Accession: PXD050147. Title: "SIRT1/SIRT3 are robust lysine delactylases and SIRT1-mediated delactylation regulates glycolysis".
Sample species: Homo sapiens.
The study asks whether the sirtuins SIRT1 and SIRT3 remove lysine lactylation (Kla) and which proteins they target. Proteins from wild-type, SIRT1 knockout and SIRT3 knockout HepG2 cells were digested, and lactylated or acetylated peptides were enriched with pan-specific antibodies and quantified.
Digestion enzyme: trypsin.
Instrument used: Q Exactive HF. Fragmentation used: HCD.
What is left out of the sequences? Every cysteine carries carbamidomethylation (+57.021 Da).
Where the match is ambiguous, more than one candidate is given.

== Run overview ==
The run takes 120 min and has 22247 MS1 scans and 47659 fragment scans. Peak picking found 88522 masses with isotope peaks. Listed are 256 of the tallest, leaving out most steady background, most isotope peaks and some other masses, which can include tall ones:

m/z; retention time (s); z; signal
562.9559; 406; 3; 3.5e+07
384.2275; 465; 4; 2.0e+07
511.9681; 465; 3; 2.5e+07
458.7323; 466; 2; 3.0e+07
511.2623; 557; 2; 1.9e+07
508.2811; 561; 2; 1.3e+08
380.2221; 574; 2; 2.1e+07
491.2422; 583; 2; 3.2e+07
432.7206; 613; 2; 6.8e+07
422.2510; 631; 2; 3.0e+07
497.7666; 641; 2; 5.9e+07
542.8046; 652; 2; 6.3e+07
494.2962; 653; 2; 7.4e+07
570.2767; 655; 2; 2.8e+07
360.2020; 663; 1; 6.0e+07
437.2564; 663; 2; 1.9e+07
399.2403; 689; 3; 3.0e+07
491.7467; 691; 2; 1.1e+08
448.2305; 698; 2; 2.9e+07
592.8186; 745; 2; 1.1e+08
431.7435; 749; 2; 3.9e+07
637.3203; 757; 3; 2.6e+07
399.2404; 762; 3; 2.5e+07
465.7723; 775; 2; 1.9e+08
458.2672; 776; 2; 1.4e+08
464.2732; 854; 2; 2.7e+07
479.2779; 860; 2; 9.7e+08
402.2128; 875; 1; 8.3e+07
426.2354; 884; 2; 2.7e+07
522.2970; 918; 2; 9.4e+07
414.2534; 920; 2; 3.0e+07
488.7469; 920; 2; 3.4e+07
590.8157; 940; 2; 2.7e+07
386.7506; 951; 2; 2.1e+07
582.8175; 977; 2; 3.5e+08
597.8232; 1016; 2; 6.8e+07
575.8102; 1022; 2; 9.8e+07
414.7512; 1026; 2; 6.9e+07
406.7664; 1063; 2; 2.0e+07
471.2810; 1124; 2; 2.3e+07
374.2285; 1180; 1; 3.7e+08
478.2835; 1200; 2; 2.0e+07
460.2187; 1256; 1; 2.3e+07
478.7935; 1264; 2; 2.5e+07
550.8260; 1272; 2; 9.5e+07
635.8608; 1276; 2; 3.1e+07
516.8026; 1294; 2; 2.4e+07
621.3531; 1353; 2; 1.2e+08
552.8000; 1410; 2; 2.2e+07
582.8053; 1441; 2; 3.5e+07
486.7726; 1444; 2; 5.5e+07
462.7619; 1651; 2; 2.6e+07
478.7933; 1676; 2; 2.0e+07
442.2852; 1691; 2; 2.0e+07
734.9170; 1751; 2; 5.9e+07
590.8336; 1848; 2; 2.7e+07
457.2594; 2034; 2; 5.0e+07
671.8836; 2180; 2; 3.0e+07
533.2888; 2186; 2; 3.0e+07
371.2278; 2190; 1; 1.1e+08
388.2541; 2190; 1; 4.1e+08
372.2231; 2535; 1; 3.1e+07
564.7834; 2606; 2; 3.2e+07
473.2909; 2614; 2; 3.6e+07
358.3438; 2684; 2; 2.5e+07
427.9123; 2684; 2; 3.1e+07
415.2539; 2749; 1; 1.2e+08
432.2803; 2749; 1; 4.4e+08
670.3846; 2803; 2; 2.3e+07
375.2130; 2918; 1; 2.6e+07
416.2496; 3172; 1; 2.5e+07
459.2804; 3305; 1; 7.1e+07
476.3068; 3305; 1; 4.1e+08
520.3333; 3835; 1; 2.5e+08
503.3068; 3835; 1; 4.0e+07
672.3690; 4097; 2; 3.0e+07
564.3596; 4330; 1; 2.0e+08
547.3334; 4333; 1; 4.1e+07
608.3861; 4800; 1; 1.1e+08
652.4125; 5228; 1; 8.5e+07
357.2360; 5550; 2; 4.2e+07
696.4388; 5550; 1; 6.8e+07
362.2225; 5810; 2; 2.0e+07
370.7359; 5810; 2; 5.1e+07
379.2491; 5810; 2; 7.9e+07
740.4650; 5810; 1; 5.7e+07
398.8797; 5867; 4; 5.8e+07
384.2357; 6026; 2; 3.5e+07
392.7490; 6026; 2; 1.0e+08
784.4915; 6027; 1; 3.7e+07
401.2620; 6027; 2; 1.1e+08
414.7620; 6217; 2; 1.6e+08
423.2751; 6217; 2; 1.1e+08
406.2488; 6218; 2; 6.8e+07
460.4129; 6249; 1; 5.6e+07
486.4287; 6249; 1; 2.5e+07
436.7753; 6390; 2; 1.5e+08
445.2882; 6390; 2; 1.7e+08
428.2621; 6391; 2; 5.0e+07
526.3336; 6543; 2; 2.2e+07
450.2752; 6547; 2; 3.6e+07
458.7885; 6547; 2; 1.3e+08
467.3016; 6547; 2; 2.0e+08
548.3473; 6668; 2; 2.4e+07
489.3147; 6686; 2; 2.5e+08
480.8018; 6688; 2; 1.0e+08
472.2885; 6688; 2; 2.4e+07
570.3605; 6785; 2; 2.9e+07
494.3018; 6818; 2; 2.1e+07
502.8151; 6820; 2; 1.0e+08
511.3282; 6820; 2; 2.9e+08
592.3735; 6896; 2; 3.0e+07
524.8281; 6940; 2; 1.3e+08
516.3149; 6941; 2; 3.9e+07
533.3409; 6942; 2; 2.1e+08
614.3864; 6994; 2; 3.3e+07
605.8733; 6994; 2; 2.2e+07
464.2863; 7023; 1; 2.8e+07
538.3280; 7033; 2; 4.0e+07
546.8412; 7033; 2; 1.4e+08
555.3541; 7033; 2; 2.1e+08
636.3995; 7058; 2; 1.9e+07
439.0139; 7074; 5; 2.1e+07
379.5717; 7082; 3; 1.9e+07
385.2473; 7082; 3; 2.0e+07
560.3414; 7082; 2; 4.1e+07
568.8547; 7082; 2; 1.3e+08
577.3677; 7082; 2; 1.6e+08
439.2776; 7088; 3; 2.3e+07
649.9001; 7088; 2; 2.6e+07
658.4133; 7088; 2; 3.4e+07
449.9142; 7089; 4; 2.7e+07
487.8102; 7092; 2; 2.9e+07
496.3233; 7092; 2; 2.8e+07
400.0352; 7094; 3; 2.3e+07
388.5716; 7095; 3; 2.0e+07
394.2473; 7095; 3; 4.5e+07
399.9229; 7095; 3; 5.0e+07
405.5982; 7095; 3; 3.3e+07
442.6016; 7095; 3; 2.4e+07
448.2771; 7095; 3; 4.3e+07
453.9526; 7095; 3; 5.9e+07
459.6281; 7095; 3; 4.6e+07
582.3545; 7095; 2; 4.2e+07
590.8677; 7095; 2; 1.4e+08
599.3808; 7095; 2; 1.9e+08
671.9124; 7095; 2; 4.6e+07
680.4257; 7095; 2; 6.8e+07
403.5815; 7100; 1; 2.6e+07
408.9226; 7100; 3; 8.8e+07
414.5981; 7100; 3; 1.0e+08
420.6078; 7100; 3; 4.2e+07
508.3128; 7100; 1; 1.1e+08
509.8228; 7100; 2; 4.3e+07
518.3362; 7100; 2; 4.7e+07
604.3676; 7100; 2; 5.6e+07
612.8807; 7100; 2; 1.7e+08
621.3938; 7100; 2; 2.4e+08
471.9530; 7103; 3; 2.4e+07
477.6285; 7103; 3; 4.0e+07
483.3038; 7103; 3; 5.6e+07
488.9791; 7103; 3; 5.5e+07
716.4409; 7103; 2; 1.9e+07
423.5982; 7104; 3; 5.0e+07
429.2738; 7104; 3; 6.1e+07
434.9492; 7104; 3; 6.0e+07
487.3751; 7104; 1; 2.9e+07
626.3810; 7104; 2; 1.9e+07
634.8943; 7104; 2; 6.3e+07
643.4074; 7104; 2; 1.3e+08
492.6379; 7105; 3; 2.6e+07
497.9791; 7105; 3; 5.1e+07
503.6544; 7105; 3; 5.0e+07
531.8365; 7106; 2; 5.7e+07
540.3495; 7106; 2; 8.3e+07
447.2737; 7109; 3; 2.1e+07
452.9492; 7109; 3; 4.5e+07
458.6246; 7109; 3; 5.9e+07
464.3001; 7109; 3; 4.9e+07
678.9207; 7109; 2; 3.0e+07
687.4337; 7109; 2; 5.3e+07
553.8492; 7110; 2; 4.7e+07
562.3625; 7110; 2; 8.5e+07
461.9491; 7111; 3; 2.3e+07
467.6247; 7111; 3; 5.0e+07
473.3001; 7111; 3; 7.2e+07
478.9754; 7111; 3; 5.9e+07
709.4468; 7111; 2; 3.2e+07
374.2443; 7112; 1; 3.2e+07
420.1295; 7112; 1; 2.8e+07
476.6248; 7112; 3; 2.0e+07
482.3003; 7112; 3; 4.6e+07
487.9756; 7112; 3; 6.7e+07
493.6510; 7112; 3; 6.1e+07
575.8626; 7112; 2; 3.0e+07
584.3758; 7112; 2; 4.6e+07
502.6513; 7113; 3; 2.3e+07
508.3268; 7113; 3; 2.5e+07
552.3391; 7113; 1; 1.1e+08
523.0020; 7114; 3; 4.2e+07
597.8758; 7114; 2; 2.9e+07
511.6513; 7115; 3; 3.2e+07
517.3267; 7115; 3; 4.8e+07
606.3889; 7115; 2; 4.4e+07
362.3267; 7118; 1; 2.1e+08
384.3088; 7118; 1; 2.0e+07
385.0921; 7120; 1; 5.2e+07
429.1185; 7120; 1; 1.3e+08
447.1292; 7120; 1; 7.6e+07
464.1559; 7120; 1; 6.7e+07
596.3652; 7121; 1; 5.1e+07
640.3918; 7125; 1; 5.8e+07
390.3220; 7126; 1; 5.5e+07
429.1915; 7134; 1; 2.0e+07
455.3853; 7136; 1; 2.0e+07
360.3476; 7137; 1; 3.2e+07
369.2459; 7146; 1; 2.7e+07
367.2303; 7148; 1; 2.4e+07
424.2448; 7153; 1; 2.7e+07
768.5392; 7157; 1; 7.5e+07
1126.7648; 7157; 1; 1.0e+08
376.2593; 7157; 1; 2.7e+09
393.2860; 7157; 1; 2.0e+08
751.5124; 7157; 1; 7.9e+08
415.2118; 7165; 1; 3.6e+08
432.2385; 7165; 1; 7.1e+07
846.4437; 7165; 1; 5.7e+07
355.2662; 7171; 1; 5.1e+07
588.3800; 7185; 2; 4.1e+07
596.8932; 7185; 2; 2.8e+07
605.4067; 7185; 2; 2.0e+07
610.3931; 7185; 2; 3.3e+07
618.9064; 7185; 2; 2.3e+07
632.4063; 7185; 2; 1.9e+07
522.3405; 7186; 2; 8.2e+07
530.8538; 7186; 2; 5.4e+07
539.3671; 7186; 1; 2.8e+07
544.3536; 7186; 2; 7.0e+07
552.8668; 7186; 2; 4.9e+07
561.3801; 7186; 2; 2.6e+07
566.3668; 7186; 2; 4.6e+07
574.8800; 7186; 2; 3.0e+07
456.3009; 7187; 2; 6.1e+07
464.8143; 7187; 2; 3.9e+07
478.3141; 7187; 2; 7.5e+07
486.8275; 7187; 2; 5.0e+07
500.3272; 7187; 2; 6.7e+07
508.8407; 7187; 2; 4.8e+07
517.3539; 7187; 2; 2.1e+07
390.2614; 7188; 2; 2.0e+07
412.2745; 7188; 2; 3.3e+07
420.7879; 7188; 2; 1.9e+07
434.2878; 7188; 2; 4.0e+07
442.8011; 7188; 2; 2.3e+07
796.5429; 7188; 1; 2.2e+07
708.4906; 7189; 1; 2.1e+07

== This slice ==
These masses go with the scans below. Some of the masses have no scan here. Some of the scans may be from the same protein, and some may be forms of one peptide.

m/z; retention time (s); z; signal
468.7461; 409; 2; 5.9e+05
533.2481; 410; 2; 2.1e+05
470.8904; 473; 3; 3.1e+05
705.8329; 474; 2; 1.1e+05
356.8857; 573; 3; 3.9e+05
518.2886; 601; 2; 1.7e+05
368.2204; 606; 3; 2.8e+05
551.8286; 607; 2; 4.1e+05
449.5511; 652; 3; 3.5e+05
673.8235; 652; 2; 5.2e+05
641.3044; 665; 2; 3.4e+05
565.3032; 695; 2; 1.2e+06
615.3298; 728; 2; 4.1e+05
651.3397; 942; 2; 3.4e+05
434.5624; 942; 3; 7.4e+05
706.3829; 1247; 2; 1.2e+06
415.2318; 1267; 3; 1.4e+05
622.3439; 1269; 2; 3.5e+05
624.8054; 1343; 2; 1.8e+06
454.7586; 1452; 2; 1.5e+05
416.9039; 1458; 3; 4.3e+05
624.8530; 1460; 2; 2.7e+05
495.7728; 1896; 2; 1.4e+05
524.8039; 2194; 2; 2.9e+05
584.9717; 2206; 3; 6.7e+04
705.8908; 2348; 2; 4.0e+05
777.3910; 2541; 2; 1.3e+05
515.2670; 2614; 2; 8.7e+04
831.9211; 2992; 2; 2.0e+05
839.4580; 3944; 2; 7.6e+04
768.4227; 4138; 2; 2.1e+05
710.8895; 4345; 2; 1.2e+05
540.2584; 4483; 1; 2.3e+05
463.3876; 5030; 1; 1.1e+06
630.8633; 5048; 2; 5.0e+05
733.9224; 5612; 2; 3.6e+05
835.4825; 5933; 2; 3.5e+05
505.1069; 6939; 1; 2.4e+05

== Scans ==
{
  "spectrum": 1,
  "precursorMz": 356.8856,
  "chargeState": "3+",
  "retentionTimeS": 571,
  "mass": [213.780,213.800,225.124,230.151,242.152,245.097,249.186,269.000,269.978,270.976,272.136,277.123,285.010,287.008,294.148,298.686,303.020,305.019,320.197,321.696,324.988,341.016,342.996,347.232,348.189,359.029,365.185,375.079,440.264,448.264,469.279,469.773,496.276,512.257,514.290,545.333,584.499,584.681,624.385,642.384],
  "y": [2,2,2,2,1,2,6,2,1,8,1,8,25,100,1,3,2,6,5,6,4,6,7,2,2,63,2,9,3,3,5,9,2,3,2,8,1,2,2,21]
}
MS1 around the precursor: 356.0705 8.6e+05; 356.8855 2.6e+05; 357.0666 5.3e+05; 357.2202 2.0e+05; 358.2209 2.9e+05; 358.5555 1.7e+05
Ranked matches: {"LQGKPPTK(lac)K": "80%", "LQGKPPTKK(lac)": "10%"}
The peaks do not settle the modification site.
Fragment matches, assuming the first: 642.384 = y5+, 469.773 = y8-NH3++, 545.333 = y4+, 321.696 = y5++, 469.279 = y8-H2O++, 624.385 = y5-H2O+, 347.232 = y2+, 225.124 = b2-NH3+, 242.152 = b2+

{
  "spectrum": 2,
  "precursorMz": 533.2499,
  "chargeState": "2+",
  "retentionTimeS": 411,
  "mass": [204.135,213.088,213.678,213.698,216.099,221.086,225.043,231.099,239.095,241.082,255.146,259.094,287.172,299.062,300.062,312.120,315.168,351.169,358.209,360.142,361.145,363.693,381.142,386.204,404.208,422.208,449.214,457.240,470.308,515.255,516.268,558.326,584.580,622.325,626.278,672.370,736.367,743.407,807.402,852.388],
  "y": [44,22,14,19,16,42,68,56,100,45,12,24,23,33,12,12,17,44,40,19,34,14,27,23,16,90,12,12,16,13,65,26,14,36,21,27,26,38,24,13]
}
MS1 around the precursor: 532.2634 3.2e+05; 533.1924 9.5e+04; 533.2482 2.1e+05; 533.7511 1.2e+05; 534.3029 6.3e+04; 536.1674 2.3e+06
Ranked matches: {"EEANK(lac)AM(ox)GK": "75%"}
Fragment matches: 422.208 = y4+, 231.099 = a2+, 241.082 = b2-H2O+, 351.169 = y3+, 204.135 = y2+, 358.209 = y4-CH4SO+, 743.407 = y7-CH4SO+, 622.325 = y5+, 672.370 = y6-CH4SO+, 558.326 = y5-CH4SO+, 736.367 = y6+, 807.402 = y7+, 259.094 = b2+, 287.172 = y3-CH4SO+, 386.204 = int(ANK(lac)), 626.278 = b5-H2O+, 404.208 = y7++, 457.240 = int(ANK(lac)A), 312.120 = b3-H2O+

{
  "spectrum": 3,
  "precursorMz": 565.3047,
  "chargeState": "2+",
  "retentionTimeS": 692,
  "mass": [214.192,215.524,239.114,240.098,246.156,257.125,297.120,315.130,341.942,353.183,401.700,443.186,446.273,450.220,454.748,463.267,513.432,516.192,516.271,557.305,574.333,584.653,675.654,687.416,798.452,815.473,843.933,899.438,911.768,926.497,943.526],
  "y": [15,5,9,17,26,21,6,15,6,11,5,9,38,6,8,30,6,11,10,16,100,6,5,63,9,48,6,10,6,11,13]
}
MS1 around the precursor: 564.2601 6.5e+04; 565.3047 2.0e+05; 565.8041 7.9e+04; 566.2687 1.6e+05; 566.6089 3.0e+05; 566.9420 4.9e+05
Ranked matches: {"GEQQIQK(lac)AR": "90%"}
Fragment matches: 574.333 = y4+, 687.416 = y5+, 815.473 = y6+, 446.273 = y3+, 246.156 = y2+, 257.125 = int(QQ), 557.305 = y4-NH3+, 315.130 = b3+, 943.526 = y7+, 798.452 = y6-NH3+, 443.186 = b4+, 297.120 = b3-H2O+

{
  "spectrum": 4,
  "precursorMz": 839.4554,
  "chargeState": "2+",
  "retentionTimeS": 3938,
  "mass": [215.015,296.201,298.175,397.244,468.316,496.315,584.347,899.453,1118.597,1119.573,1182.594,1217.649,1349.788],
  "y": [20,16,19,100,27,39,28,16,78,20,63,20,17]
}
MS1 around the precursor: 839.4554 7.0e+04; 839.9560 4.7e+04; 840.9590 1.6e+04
Ranked matches: {"K(lac)PVVPSVPM(ox)ASPAPGR": "40%"}
Fragment matches: 397.244 = b3+, 1118.597 = y12-CH4SO+, 1182.594 = y12+, 496.315 = b4+, 468.316 = a4+, 298.175 = b2+, 899.453 = y9+

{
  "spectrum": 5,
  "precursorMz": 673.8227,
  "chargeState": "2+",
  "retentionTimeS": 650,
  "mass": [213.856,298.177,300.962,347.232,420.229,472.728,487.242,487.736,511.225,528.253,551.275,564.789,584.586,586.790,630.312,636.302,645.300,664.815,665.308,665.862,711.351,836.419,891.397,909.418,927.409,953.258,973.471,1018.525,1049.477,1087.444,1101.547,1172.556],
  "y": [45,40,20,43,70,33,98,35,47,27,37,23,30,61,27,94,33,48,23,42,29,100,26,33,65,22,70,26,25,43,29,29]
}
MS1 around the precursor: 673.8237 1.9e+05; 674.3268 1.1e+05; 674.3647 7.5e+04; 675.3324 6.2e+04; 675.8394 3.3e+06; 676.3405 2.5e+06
Ranked matches: {"SSAGAHK(lac)TDCLK": "90%"}
Fragment matches: 836.419 = y6+, 487.242 = y7++, 636.302 = y5+, 973.471 = y7+, 420.229 = y3+, 927.409 = b9+, 586.790 = y10++, 664.815 = precursor-H2O++, 511.225 = b6+, 1087.444 = b10+, 551.275 = y9++, 909.418 = b9-H2O+, 1172.556 = y10+, 1101.547 = y9+, 711.351 = b7+, 630.312 = y11++, 665.308 = precursor-NH3++

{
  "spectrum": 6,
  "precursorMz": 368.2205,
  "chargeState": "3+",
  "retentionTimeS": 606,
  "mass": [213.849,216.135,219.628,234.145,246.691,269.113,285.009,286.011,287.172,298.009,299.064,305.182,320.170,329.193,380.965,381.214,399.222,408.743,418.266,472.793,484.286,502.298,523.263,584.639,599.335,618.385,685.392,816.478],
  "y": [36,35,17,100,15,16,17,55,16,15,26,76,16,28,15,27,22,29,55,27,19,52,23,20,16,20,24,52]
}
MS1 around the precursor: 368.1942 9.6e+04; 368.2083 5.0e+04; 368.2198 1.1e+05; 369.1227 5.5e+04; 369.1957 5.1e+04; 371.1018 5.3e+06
Ranked matches: {"SAKPTK(lac)LASK": "90%"}
Fragment matches: 234.145 = y2+, 305.182 = y3+, 418.266 = y4+, 816.478 = y7+, 216.135 = y2-H2O+, 408.743 = y7++, 381.214 = int(PTK(lac)-H2O), 472.793 = y8++, 685.392 = b6+, 399.222 = int(PTK(lac)), 618.385 = y5+, 287.172 = b3+

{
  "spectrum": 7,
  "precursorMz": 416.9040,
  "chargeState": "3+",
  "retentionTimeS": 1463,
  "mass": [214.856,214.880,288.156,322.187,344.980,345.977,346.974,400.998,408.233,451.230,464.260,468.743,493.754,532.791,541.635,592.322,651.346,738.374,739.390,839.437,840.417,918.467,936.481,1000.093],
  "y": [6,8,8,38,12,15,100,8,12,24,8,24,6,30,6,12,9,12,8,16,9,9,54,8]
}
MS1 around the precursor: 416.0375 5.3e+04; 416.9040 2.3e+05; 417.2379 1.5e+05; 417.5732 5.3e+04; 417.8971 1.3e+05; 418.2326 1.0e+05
Ranked matches: {"AIKPTSK(lac)EFR": "90%"}
Fragment matches: 936.481 = y7+, 322.187 = y2+, 532.791 = y8++, 451.230 = y3+, 468.743 = y7++, 738.374 = y5+, 918.467 = y7-H2O+, 651.346 = y4+, 464.260 = b8++, 288.156 = int(SK(lac))

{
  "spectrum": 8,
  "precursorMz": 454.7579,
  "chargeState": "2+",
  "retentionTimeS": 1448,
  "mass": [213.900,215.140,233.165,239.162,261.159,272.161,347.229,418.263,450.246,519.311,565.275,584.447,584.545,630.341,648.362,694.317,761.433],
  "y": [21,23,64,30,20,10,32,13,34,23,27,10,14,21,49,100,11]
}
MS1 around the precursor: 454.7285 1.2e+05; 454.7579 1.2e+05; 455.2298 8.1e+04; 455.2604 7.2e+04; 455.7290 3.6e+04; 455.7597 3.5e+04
Ranked matches: {"FLETAK(lac)K": "85%", "FLETAKK(lac)": "5%"}
The peaks do not settle the modification site.
Fragment matches, assuming the first: 233.165 = a2+, 648.362 = y5+, 347.229 = y2+, 519.311 = y4+, 630.341 = y5-H2O+, 261.159 = b2+, 418.263 = y3+, 761.433 = y6+, 272.161 = int(AK(lac))

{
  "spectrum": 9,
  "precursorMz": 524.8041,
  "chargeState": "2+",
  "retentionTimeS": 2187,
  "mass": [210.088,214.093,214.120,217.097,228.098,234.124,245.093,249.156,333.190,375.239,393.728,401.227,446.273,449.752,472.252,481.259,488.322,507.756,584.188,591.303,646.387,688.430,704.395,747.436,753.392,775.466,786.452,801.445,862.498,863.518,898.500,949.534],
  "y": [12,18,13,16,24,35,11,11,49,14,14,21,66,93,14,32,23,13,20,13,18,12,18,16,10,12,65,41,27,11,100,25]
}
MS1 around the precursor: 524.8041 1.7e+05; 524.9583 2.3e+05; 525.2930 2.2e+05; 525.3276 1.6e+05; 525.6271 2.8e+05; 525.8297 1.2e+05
Ranked matches: {"VSSSK(lac)ISLR": "40%"}
Fragment matches: 862.498 = y7+, 949.534 = y8+, 488.322 = y4+, 375.239 = y3+, 775.466 = y6+, 688.430 = y5+

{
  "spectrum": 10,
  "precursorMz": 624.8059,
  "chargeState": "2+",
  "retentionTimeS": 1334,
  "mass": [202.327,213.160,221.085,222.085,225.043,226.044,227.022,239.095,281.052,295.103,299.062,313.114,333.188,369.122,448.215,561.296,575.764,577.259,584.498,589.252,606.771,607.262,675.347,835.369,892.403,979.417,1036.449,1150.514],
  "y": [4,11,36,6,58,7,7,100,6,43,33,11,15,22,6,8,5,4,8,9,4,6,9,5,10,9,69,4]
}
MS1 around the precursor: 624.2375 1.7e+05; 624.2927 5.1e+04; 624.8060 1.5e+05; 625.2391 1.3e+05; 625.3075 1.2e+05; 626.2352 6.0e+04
Ranked matches: {"VIGSGCNLDSAR": "99%"}
Fragment matches: 1036.449 = y10+, 333.188 = y3+, 213.160 = b2+, 892.403 = y8+, 979.417 = y9+, 675.347 = y6+, 561.296 = y5+, 448.215 = y4+, 835.369 = y7+

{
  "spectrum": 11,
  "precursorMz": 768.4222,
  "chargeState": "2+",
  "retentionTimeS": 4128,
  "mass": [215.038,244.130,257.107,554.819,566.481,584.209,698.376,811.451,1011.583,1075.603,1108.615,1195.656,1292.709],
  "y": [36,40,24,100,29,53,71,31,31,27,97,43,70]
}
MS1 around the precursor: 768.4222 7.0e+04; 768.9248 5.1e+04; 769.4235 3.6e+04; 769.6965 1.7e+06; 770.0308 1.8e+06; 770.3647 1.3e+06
Ranked matches: {"TAAPSPSLLYK(lac)STK": "40%"}
Fragment matches: 554.819 = y9++, 1108.615 = y9+, 698.376 = y5+, 1292.709 = y11+, 1195.656 = y10+, 244.130 = b3+, 811.451 = y6+, 1011.583 = y8+

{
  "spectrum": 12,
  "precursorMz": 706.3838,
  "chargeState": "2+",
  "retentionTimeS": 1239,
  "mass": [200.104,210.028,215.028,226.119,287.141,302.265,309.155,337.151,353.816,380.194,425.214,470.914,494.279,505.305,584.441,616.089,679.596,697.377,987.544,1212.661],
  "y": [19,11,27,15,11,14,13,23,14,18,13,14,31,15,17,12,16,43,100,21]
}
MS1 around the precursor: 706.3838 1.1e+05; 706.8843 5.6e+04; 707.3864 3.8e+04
Ranked matches: {"QAGPAPAAATAASK(lac)K": "35%"}
Fragment matches: 987.544 = y10+, 697.377 = precursor-H2O++, 494.279 = y10++, 337.151 = b4-NH3+, 1212.661 = y13+, 200.104 = b2+, 505.305 = y4+, 226.119 = int(AGP), 425.214 = b5+

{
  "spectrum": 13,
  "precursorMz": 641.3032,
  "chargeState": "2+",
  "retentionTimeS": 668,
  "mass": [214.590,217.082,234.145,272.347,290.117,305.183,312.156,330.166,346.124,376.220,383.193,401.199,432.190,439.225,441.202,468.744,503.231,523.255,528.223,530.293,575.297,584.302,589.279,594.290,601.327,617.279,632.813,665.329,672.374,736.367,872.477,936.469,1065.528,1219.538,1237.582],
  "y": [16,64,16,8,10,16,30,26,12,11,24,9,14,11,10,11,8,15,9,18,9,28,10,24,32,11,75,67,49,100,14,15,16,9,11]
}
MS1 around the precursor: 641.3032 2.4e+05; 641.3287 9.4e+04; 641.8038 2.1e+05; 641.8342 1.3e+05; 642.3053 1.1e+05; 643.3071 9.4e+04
Ranked matches: {"SEEK(lac)AAAM(ox)AASK": "90%"}
Fragment matches: 736.367 = y8+, 665.329 = y7+, 217.082 = b2+, 601.327 = y7-CH4SO+, 312.156 = int(EK(lac)-H2O), 330.166 = int(EK(lac)), 594.290 = y6+, 530.293 = y6-CH4SO+, 234.145 = y2+, 305.183 = y3+, 1065.528 = y10+, 523.255 = y5+, 346.124 = b3+, 376.220 = y4+, 468.744 = y9++, 617.279 = b5+, 589.279 = y11-NH3++, 290.117 = int(AAM(ox))

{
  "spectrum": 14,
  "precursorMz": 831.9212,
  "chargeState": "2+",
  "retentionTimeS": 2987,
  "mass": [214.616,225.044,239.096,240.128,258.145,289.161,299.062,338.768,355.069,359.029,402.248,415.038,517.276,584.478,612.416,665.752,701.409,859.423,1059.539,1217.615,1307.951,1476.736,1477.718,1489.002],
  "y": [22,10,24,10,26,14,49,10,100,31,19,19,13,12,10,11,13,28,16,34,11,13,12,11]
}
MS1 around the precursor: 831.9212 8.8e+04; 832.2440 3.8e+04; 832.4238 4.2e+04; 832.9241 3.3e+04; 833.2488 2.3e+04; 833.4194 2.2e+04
Ranked matches: {"SVASTSAK(lac)NDLDLNR": "90%"}
Fragment matches: 1217.615 = y10+, 859.423 = y7+, 258.145 = b3+, 402.248 = y3+, 1059.539 = y8+, 289.161 = y2+, 517.276 = y4+, 1476.736 = y13+

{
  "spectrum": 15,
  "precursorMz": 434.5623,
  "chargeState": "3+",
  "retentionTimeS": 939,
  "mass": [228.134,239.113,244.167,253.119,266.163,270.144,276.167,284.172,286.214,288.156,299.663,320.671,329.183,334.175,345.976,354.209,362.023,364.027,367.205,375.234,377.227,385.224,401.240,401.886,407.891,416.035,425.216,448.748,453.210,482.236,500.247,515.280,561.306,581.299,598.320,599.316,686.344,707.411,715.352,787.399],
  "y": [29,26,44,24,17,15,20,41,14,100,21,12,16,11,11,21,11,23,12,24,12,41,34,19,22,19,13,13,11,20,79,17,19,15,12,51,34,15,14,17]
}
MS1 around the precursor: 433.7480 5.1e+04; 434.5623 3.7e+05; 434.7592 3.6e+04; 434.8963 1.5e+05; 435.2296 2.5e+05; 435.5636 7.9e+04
Ranked matches: {"SK(lac)LNTSVDTHK": "85%"}
Fragment matches: 288.156 = b2+, 500.247 = y4+, 599.316 = y5+, 385.224 = y3+, 284.172 = y2+, 686.344 = y6+, 401.240 = b3+, 228.134 = int(LN), 239.113 = int(TH), 299.663 = b5-H2O++, 482.236 = y4-H2O+, 515.280 = b4+, 266.163 = y2-H2O+, 787.399 = y7+, 329.183 = int(LNT), 270.144 = b2-H2O+, 367.205 = y3-H2O+, 598.320 = b5-H2O+, 453.210 = int(VDTH)

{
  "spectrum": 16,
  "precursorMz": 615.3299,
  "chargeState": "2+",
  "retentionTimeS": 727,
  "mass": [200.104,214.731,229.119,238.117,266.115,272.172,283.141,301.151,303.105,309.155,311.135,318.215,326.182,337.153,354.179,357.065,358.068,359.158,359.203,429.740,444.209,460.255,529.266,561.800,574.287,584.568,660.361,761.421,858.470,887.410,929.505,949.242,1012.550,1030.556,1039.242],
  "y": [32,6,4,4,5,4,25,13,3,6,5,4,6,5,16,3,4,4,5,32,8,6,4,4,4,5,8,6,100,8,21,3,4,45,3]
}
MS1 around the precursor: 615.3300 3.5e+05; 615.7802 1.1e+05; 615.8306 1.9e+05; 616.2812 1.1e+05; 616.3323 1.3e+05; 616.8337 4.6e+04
Ranked matches: {"AQTAPTK(lac)TSPR": "90%"}
Fragment matches: 858.470 = y7+, 1030.556 = y9+, 429.740 = y7++, 200.104 = b2+, 283.141 = b3-H2O+, 929.505 = y8+, 354.179 = b4-H2O+, 301.151 = b3+, 660.361 = y5+, 761.421 = y6+, 460.255 = y4+, 359.203 = y3+, 1012.550 = y9-H2O+, 272.172 = y2+

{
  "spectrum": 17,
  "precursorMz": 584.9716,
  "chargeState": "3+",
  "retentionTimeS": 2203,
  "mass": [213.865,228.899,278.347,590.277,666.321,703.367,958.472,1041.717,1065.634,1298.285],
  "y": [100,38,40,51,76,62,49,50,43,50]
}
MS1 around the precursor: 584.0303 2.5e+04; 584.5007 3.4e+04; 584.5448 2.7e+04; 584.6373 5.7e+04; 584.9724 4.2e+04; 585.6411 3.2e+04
Ranked matches: {"AHQK(lac)ELAAQLNEEAK via the M+1 peak": "40%"}
Fragment matches: 666.321 = b5+, 703.367 = y6+, 590.277 = y5+

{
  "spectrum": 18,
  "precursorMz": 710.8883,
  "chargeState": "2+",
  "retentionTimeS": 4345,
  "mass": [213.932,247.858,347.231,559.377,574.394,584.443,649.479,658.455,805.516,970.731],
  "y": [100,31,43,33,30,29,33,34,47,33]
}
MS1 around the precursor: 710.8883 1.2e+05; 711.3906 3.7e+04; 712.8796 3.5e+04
Ranked matches: {"TAAENEFVVLK(lac)K": "25%", "TAAENEFVVLKK(lac)": "10%"}
The peaks do not settle the modification site.
Fragment matches, assuming the first: 805.516 = y6+, 347.231 = y2+, 658.455 = y5+, 559.377 = y4+

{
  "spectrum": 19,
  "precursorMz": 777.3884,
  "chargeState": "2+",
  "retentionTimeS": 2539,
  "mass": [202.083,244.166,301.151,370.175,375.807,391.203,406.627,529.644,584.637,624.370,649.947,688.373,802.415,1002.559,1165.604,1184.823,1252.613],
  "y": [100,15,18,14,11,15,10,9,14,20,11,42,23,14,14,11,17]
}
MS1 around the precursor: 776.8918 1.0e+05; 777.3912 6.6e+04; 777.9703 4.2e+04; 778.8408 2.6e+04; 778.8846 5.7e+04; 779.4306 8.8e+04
Ranked matches: {"SNVSYK(lac)NPSLM(ox)PK via the M+1 peak": "90%"}
Fragment matches: 202.083 = b2+, 688.373 = y6+, 802.415 = y7+, 624.370 = y6-CH4SO+, 301.151 = b3+, 391.203 = y3+, 244.166 = y2+, 370.175 = b4-H2O+, 1165.604 = y9+

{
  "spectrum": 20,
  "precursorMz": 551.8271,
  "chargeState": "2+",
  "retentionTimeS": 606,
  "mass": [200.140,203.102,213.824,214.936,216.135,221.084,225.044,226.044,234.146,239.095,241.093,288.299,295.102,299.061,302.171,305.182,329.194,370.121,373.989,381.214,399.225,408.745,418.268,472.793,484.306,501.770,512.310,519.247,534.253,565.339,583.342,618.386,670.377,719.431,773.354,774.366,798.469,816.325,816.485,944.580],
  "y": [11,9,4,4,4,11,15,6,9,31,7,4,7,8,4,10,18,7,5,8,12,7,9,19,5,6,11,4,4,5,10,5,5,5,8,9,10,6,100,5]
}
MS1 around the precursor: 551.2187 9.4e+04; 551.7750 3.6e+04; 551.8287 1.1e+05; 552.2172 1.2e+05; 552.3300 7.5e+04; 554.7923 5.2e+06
The same neutral mass as scan 6, in a different charge state and at about the same time. Recurring here: that scan's y2+, y3+, y4+, y5+, y7+, y7++ and y8++.
Ranked matches: {"SAKPTK(lac)LASK": "75%"}
Fragment matches: 816.485 = y7+, 472.793 = y8++, 399.225 = int(PTK(lac)), 512.310 = int(PTK(lac)L), 200.140 = int(AK), 583.342 = int(PTK(lac)LA), 798.469 = b7+, 305.182 = y3+, 418.268 = y4+, 234.146 = y2+, 381.214 = int(PTK(lac)-H2O), 408.745 = y7++, 719.431 = y6+, 944.580 = y8+, 670.377 = int(PTK(lac)LAS), 618.386 = y5+, 216.135 = y2-H2O+, 302.171 = int(TK(lac))

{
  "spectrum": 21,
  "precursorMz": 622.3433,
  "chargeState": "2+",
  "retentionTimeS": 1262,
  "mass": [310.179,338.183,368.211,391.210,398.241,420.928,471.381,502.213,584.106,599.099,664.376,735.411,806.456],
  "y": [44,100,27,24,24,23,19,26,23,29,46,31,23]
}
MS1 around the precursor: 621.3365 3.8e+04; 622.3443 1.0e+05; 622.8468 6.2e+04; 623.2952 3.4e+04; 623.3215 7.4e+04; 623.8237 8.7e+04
Ranked matches: {"HK(lac)AALAAAQYK": "85%"}
Fragment matches: 338.183 = b2+, 664.376 = b6+, 310.179 = y2+, 735.411 = b7+, 368.211 = b7++, 391.210 = b3-H2O+, 806.456 = b8+

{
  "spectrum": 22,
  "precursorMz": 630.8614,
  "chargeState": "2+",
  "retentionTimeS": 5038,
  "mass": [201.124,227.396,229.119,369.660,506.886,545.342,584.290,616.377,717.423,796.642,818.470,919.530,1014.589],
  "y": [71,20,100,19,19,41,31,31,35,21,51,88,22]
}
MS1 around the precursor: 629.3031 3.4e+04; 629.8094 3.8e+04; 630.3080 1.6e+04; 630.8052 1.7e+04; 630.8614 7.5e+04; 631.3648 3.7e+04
Ranked matches: {"DLLTTTAGK(lac)LR": "90%"}
Fragment matches: 229.119 = b2+, 919.530 = y8+, 201.124 = a2+, 818.470 = y7+, 545.342 = y4+, 717.423 = y6+, 616.377 = y5+, 1014.589 = y9-H2O+

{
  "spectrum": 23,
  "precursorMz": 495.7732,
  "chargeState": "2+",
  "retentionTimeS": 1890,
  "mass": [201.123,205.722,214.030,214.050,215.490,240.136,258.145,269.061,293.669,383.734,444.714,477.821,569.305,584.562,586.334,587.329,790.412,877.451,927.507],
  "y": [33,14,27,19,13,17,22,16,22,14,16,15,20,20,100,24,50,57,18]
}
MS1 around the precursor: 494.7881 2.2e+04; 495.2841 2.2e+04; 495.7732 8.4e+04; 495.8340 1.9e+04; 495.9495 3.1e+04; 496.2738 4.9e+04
Ranked matches: {"ISGFPK(lac)NR": "65%", "LSGFPK(lac)NR": "10%"}
The I/L forms fit the peaks equally well.
Fragment matches, assuming the first: 586.334 = y4+, 877.451 = y7+, 201.123 = b2+, 258.145 = b3+, 293.669 = y4++, 569.305 = y4-NH3+, 240.136 = b3-H2O+

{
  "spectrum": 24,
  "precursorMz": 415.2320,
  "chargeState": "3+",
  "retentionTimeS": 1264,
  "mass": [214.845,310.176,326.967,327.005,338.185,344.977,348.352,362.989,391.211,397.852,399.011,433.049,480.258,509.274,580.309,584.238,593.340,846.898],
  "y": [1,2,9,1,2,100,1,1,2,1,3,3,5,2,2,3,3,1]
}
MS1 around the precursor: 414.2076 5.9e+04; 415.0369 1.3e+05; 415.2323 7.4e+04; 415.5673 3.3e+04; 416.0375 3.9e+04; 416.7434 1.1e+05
Ranked matches: {"HK(lac)AALAAAQYK": "40%"}
Fragment matches: 480.258 = b4+, 593.340 = b5+, 509.274 = y4+, 391.211 = b3-H2O+, 580.309 = y5+, 338.185 = b2+, 310.176 = y2+

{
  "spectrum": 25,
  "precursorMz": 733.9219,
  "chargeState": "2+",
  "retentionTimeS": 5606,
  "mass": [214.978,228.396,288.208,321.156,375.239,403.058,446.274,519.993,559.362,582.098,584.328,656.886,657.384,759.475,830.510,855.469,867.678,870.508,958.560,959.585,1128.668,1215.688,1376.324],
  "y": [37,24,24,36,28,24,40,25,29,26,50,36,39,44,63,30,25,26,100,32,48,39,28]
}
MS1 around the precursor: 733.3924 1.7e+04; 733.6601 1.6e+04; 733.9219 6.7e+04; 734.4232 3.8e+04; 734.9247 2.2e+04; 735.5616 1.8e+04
Ranked matches: {"PGPSGLQAK(lac)LASLR": "90%"}
Fragment matches: 958.560 = y8+, 830.510 = y7+, 1128.668 = y10+, 759.475 = y6+, 446.274 = y4+, 1215.688 = y11+, 657.384 = y12++ isotope, 656.886 = y12++, 321.156 = b4-H2O+, 559.362 = y5+, 375.239 = y3+, 288.208 = y2+

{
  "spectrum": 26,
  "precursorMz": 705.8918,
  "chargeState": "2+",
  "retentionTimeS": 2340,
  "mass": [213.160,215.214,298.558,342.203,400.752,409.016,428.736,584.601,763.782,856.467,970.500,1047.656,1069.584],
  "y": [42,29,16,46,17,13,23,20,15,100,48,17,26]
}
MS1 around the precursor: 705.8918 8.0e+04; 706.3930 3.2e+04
Ranked matches: {"VLEVNPQNK(lac)AAR": "35%"}
Fragment matches: 856.467 = y7+, 970.500 = y8+, 342.203 = b3+, 213.160 = b2+, 1069.584 = y9+, 428.736 = y7++

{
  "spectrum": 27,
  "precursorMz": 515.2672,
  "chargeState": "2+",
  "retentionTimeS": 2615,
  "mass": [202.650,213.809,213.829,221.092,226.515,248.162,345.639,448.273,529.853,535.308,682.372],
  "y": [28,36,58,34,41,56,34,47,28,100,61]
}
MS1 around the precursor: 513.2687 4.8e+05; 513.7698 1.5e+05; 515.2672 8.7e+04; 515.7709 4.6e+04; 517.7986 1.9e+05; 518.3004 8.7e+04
Ranked matches: {"EAFFSK(lac)TK": "85%"}
Fragment matches: 535.308 = y4+, 682.372 = y5+, 248.162 = y2+, 448.273 = y3+

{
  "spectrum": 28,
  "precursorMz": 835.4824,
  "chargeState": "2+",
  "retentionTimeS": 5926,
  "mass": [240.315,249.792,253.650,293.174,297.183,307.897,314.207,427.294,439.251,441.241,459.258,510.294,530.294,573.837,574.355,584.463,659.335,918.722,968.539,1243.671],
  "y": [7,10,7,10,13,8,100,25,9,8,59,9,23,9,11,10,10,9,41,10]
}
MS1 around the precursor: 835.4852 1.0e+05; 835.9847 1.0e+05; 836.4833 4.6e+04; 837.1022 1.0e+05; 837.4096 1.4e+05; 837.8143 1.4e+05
Ranked matches: {"LK(lac)IFQPVIEAPGASK": "90%"}
Fragment matches: 314.207 = b2+, 459.258 = y5+, 968.539 = y10+, 427.294 = b3+, 530.294 = y6+, 297.183 = b2-NH3+, 574.355 = b4+, 659.335 = y7+, 1243.671 = y12+, 510.294 = int(PVIEA), 441.241 = y5-H2O+

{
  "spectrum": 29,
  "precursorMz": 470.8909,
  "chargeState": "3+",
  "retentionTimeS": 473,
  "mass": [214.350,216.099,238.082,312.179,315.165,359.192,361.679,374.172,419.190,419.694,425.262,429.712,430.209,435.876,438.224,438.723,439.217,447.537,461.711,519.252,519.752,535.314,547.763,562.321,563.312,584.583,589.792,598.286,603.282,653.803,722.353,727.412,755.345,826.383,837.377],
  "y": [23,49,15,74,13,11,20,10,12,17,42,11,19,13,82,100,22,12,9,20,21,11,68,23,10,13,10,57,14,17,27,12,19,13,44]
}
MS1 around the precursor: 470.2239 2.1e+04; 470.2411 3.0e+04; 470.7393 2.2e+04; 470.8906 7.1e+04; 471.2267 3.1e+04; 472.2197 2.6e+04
Ranked matches: {"SQTGK(lac)DCHLHR": "90%"}
Fragment matches: 312.179 = y2+, 547.763 = y8++, 598.286 = y9++, 216.099 = b2+, 837.377 = y6+, 425.262 = y3+, 722.353 = y5+, 562.321 = y4+, 519.752 = y7++ isotope, 519.252 = y7++, 361.679 = y5++, 653.803 = y10-NH3++, 419.190 = y6++, 359.192 = int(TGK(lac)), 374.172 = b4+

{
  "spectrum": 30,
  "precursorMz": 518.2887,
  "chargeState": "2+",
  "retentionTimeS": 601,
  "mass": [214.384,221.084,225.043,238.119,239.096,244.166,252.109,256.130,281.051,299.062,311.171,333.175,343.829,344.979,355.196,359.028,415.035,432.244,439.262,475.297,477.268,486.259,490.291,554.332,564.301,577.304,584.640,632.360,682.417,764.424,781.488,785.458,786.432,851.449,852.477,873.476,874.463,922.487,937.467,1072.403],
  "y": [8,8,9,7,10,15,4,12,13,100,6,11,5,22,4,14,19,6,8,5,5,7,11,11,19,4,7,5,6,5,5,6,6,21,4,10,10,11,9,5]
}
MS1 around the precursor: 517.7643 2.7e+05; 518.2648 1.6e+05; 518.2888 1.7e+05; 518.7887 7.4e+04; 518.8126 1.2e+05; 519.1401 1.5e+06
Ranked matches: {"LASK(lac)SATSAK": "90%"}
Fragment matches: 851.449 = y8+, 564.301 = y6+, 244.166 = a3+, 922.487 = y9+, 477.268 = y5+, 764.424 = y7+

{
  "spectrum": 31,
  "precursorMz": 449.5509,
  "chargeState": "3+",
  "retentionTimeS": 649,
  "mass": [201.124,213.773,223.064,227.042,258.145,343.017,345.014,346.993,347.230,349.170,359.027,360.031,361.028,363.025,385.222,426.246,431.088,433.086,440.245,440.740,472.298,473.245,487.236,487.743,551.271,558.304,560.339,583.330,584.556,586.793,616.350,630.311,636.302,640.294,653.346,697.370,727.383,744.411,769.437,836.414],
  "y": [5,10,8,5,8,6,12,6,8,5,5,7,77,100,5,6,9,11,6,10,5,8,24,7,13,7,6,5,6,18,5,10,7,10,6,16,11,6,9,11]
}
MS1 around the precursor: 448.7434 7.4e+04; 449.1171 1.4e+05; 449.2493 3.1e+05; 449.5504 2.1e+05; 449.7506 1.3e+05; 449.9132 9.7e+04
The same neutral mass as scan 5, in a different charge state and at about the same time. The peaks in common include scan 5's y5+, y6+, y7++, y9++, y10++ and y11++.
Ranked matches: {"SSAGAHK(lac)TDCLK": "85%"}
Fragment matches: 487.236 = y7++, 586.793 = y10++, 551.271 = y9++, 836.414 = y6+, 630.311 = y11++, 636.302 = y5+

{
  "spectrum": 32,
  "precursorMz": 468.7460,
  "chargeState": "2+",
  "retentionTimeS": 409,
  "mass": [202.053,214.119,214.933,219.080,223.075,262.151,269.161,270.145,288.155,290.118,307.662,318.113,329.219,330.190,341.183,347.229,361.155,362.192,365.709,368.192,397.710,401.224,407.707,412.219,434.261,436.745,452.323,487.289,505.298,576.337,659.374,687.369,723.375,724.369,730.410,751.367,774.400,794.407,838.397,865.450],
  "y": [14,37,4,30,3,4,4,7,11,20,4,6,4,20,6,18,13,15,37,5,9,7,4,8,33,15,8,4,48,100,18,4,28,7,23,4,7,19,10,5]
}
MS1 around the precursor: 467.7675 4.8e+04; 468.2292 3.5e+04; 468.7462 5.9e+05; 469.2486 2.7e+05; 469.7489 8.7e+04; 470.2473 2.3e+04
Ranked matches: {"AAAM(ox)AASK(lac)K": "85%", "AAAM(ox)AASKK(lac)": "5%"}
The peaks do not settle the modification site.
Fragment matches, assuming the first: 576.337 = y5+, 505.298 = y4+, 214.119 = b3+, 365.709 = y7-CH4SO++, 434.261 = y3+, 219.080 = int(AM(ox)), 723.375 = y6+, 730.410 = y7-CH4SO+, 290.118 = int(AAM(ox)), 330.190 = y6-CH4SO++, 794.407 = y7+, 659.374 = y6-CH4SO+, 347.229 = y2+, 362.192 = y6++, 436.745 = precursor-CH4SO++, 361.155 = b4+, 288.155 = int(SK(lac)), 397.710 = y7++, 270.145 = int(SK(lac)-H2O), 368.192 = b5-CH4SO+, 865.450 = y8+, 329.219 = y2-H2O+, 487.289 = y4-H2O+

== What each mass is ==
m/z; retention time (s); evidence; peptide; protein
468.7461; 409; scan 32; AAAM(ox)AASK(lac)K (site uncertain); DIDO1
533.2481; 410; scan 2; EEANK(lac)AM(ox)GK (uncertain); FKBP5, if the peptide is right
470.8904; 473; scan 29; SQTGK(lac)DCHLHR; JMJD1C
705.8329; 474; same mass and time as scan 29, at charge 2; SQTGK(lac)DCHLHR; JMJD1C
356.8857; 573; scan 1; LQGKPPTK(lac)K (site uncertain); L3MBTL2 (or a close relative)
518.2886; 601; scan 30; LASK(lac)SATSAK; TRIP12
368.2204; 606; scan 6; SAKPTK(lac)LASK; TRIP12
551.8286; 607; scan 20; SAKPTK(lac)LASK (uncertain); TRIP12, if the peptide is right
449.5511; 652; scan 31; SSAGAHK(lac)TDCLK; JMJD1C
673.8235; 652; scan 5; SSAGAHK(lac)TDCLK; JMJD1C
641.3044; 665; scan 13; SEEK(lac)AAAM(ox)AASK; DIDO1
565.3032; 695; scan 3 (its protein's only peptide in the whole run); GEQQIQK(lac)AR; SUPT16H (rests on one peptide)
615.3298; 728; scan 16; AQTAPTK(lac)TSPR; TRIP12
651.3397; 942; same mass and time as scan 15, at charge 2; SK(lac)LNTSVDTHK; JMJD1C
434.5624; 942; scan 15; SK(lac)LNTSVDTHK; JMJD1C
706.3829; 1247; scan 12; QAGPAPAAATAASK(lac)K (only a guess); DIDO1, if the peptide is right
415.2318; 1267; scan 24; HK(lac)AALAAAQYK (only a guess); JMJD1C, if the peptide is right
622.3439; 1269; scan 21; HK(lac)AALAAAQYK; JMJD1C
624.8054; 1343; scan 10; VIGSGCNLDSAR; LDHA (or a close relative)
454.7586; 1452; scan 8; FLETAK(lac)K (site uncertain); JMJD1C
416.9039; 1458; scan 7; AIKPTSK(lac)EFR; DIDO1
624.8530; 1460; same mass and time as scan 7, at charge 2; AIKPTSK(lac)EFR; DIDO1
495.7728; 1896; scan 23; ISGFPK(lac)NR (uncertain); LDHA (or a close relative), if the peptide is right
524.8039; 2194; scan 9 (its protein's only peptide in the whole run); VSSSK(lac)ISLR (only a guess); SPRTN, if the peptide is right (rests on one peptide)
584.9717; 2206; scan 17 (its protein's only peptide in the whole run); AHQK(lac)ELAAQLNEEAK via the M+1 peak (only a guess); SUPT16H, if the peptide is right (rests on one peptide)
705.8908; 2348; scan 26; VLEVNPQNK(lac)AAR (only a guess); FKBP5, if the peptide is right
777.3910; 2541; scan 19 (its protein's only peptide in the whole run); SNVSYK(lac)NPSLM(ox)PK via the M+1 peak; SUPT16H (rests on one peptide)
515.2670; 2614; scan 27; EAFFSK(lac)TK; L3MBTL2
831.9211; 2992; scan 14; SVASTSAK(lac)NDLDLNR; JMJD1C
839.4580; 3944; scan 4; K(lac)PVVPSVPM(ox)ASPAPGR (only a guess); DIDO1, if the peptide is right
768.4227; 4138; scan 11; TAAPSPSLLYK(lac)STK (only a guess); DIDO1, if the peptide is right
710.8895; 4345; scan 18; TAAENEFVVLK(lac)K (only a guess); KRT7 (or a close relative), if the peptide is right
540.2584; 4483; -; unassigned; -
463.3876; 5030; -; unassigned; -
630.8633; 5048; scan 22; DLLTTTAGK(lac)LR; JMJD1C
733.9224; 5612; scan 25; PGPSGLQAK(lac)LASLR; TRIP12
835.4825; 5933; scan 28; LK(lac)IFQPVIEAPGASK; DIDO1
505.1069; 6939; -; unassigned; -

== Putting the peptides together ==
- Scans 1 and 27: 2 peptides of Lethal(3)malignant brain tumor-like protein 2 (L3MBTL2, Q969R5). These scans cover residues 100-107 and 131-139 of its 705 residues. 1 of the peptides could also come from a close relative.
- Scans 3 and 19: 2 peptides of FACT complex subunit SPT16 (SUPT16H, Q9Y5B9). These scans cover residues 498-506 and 508-520 of its 1047 residues. Scan 17 may belong here too.
- Scans 5, 8, 14, 15, 21, 22, 29 and 31: 7 peptides of Probable JmjC domain-containing histone demethylation protein 2C (JMJD1C, Q15652). These scans cover residues 553-559, 625-635, 969-994, 1333-1344, 1485-1495 and 2068-2078 of its 2540 residues. Scan 24 may belong here too.
- Scans 6, 16, 25 and 30: 4 peptides of E3 ubiquitin-protein ligase TRIP12 (TRIP12, Q14669). These scans cover residues 172-187, 290-303 and 1419-1429 of its 1992 residues. Scan 20 may belong here too.
- Scans 7, 13, 28 and 32: 4 peptides of Death-inducer obliterator 1 (DIDO1, Q9BTC0). These scans cover residues 15-24, 382-396 and 537-549 of its 2240 residues. Scans 4, 11 and 12 may belong here too.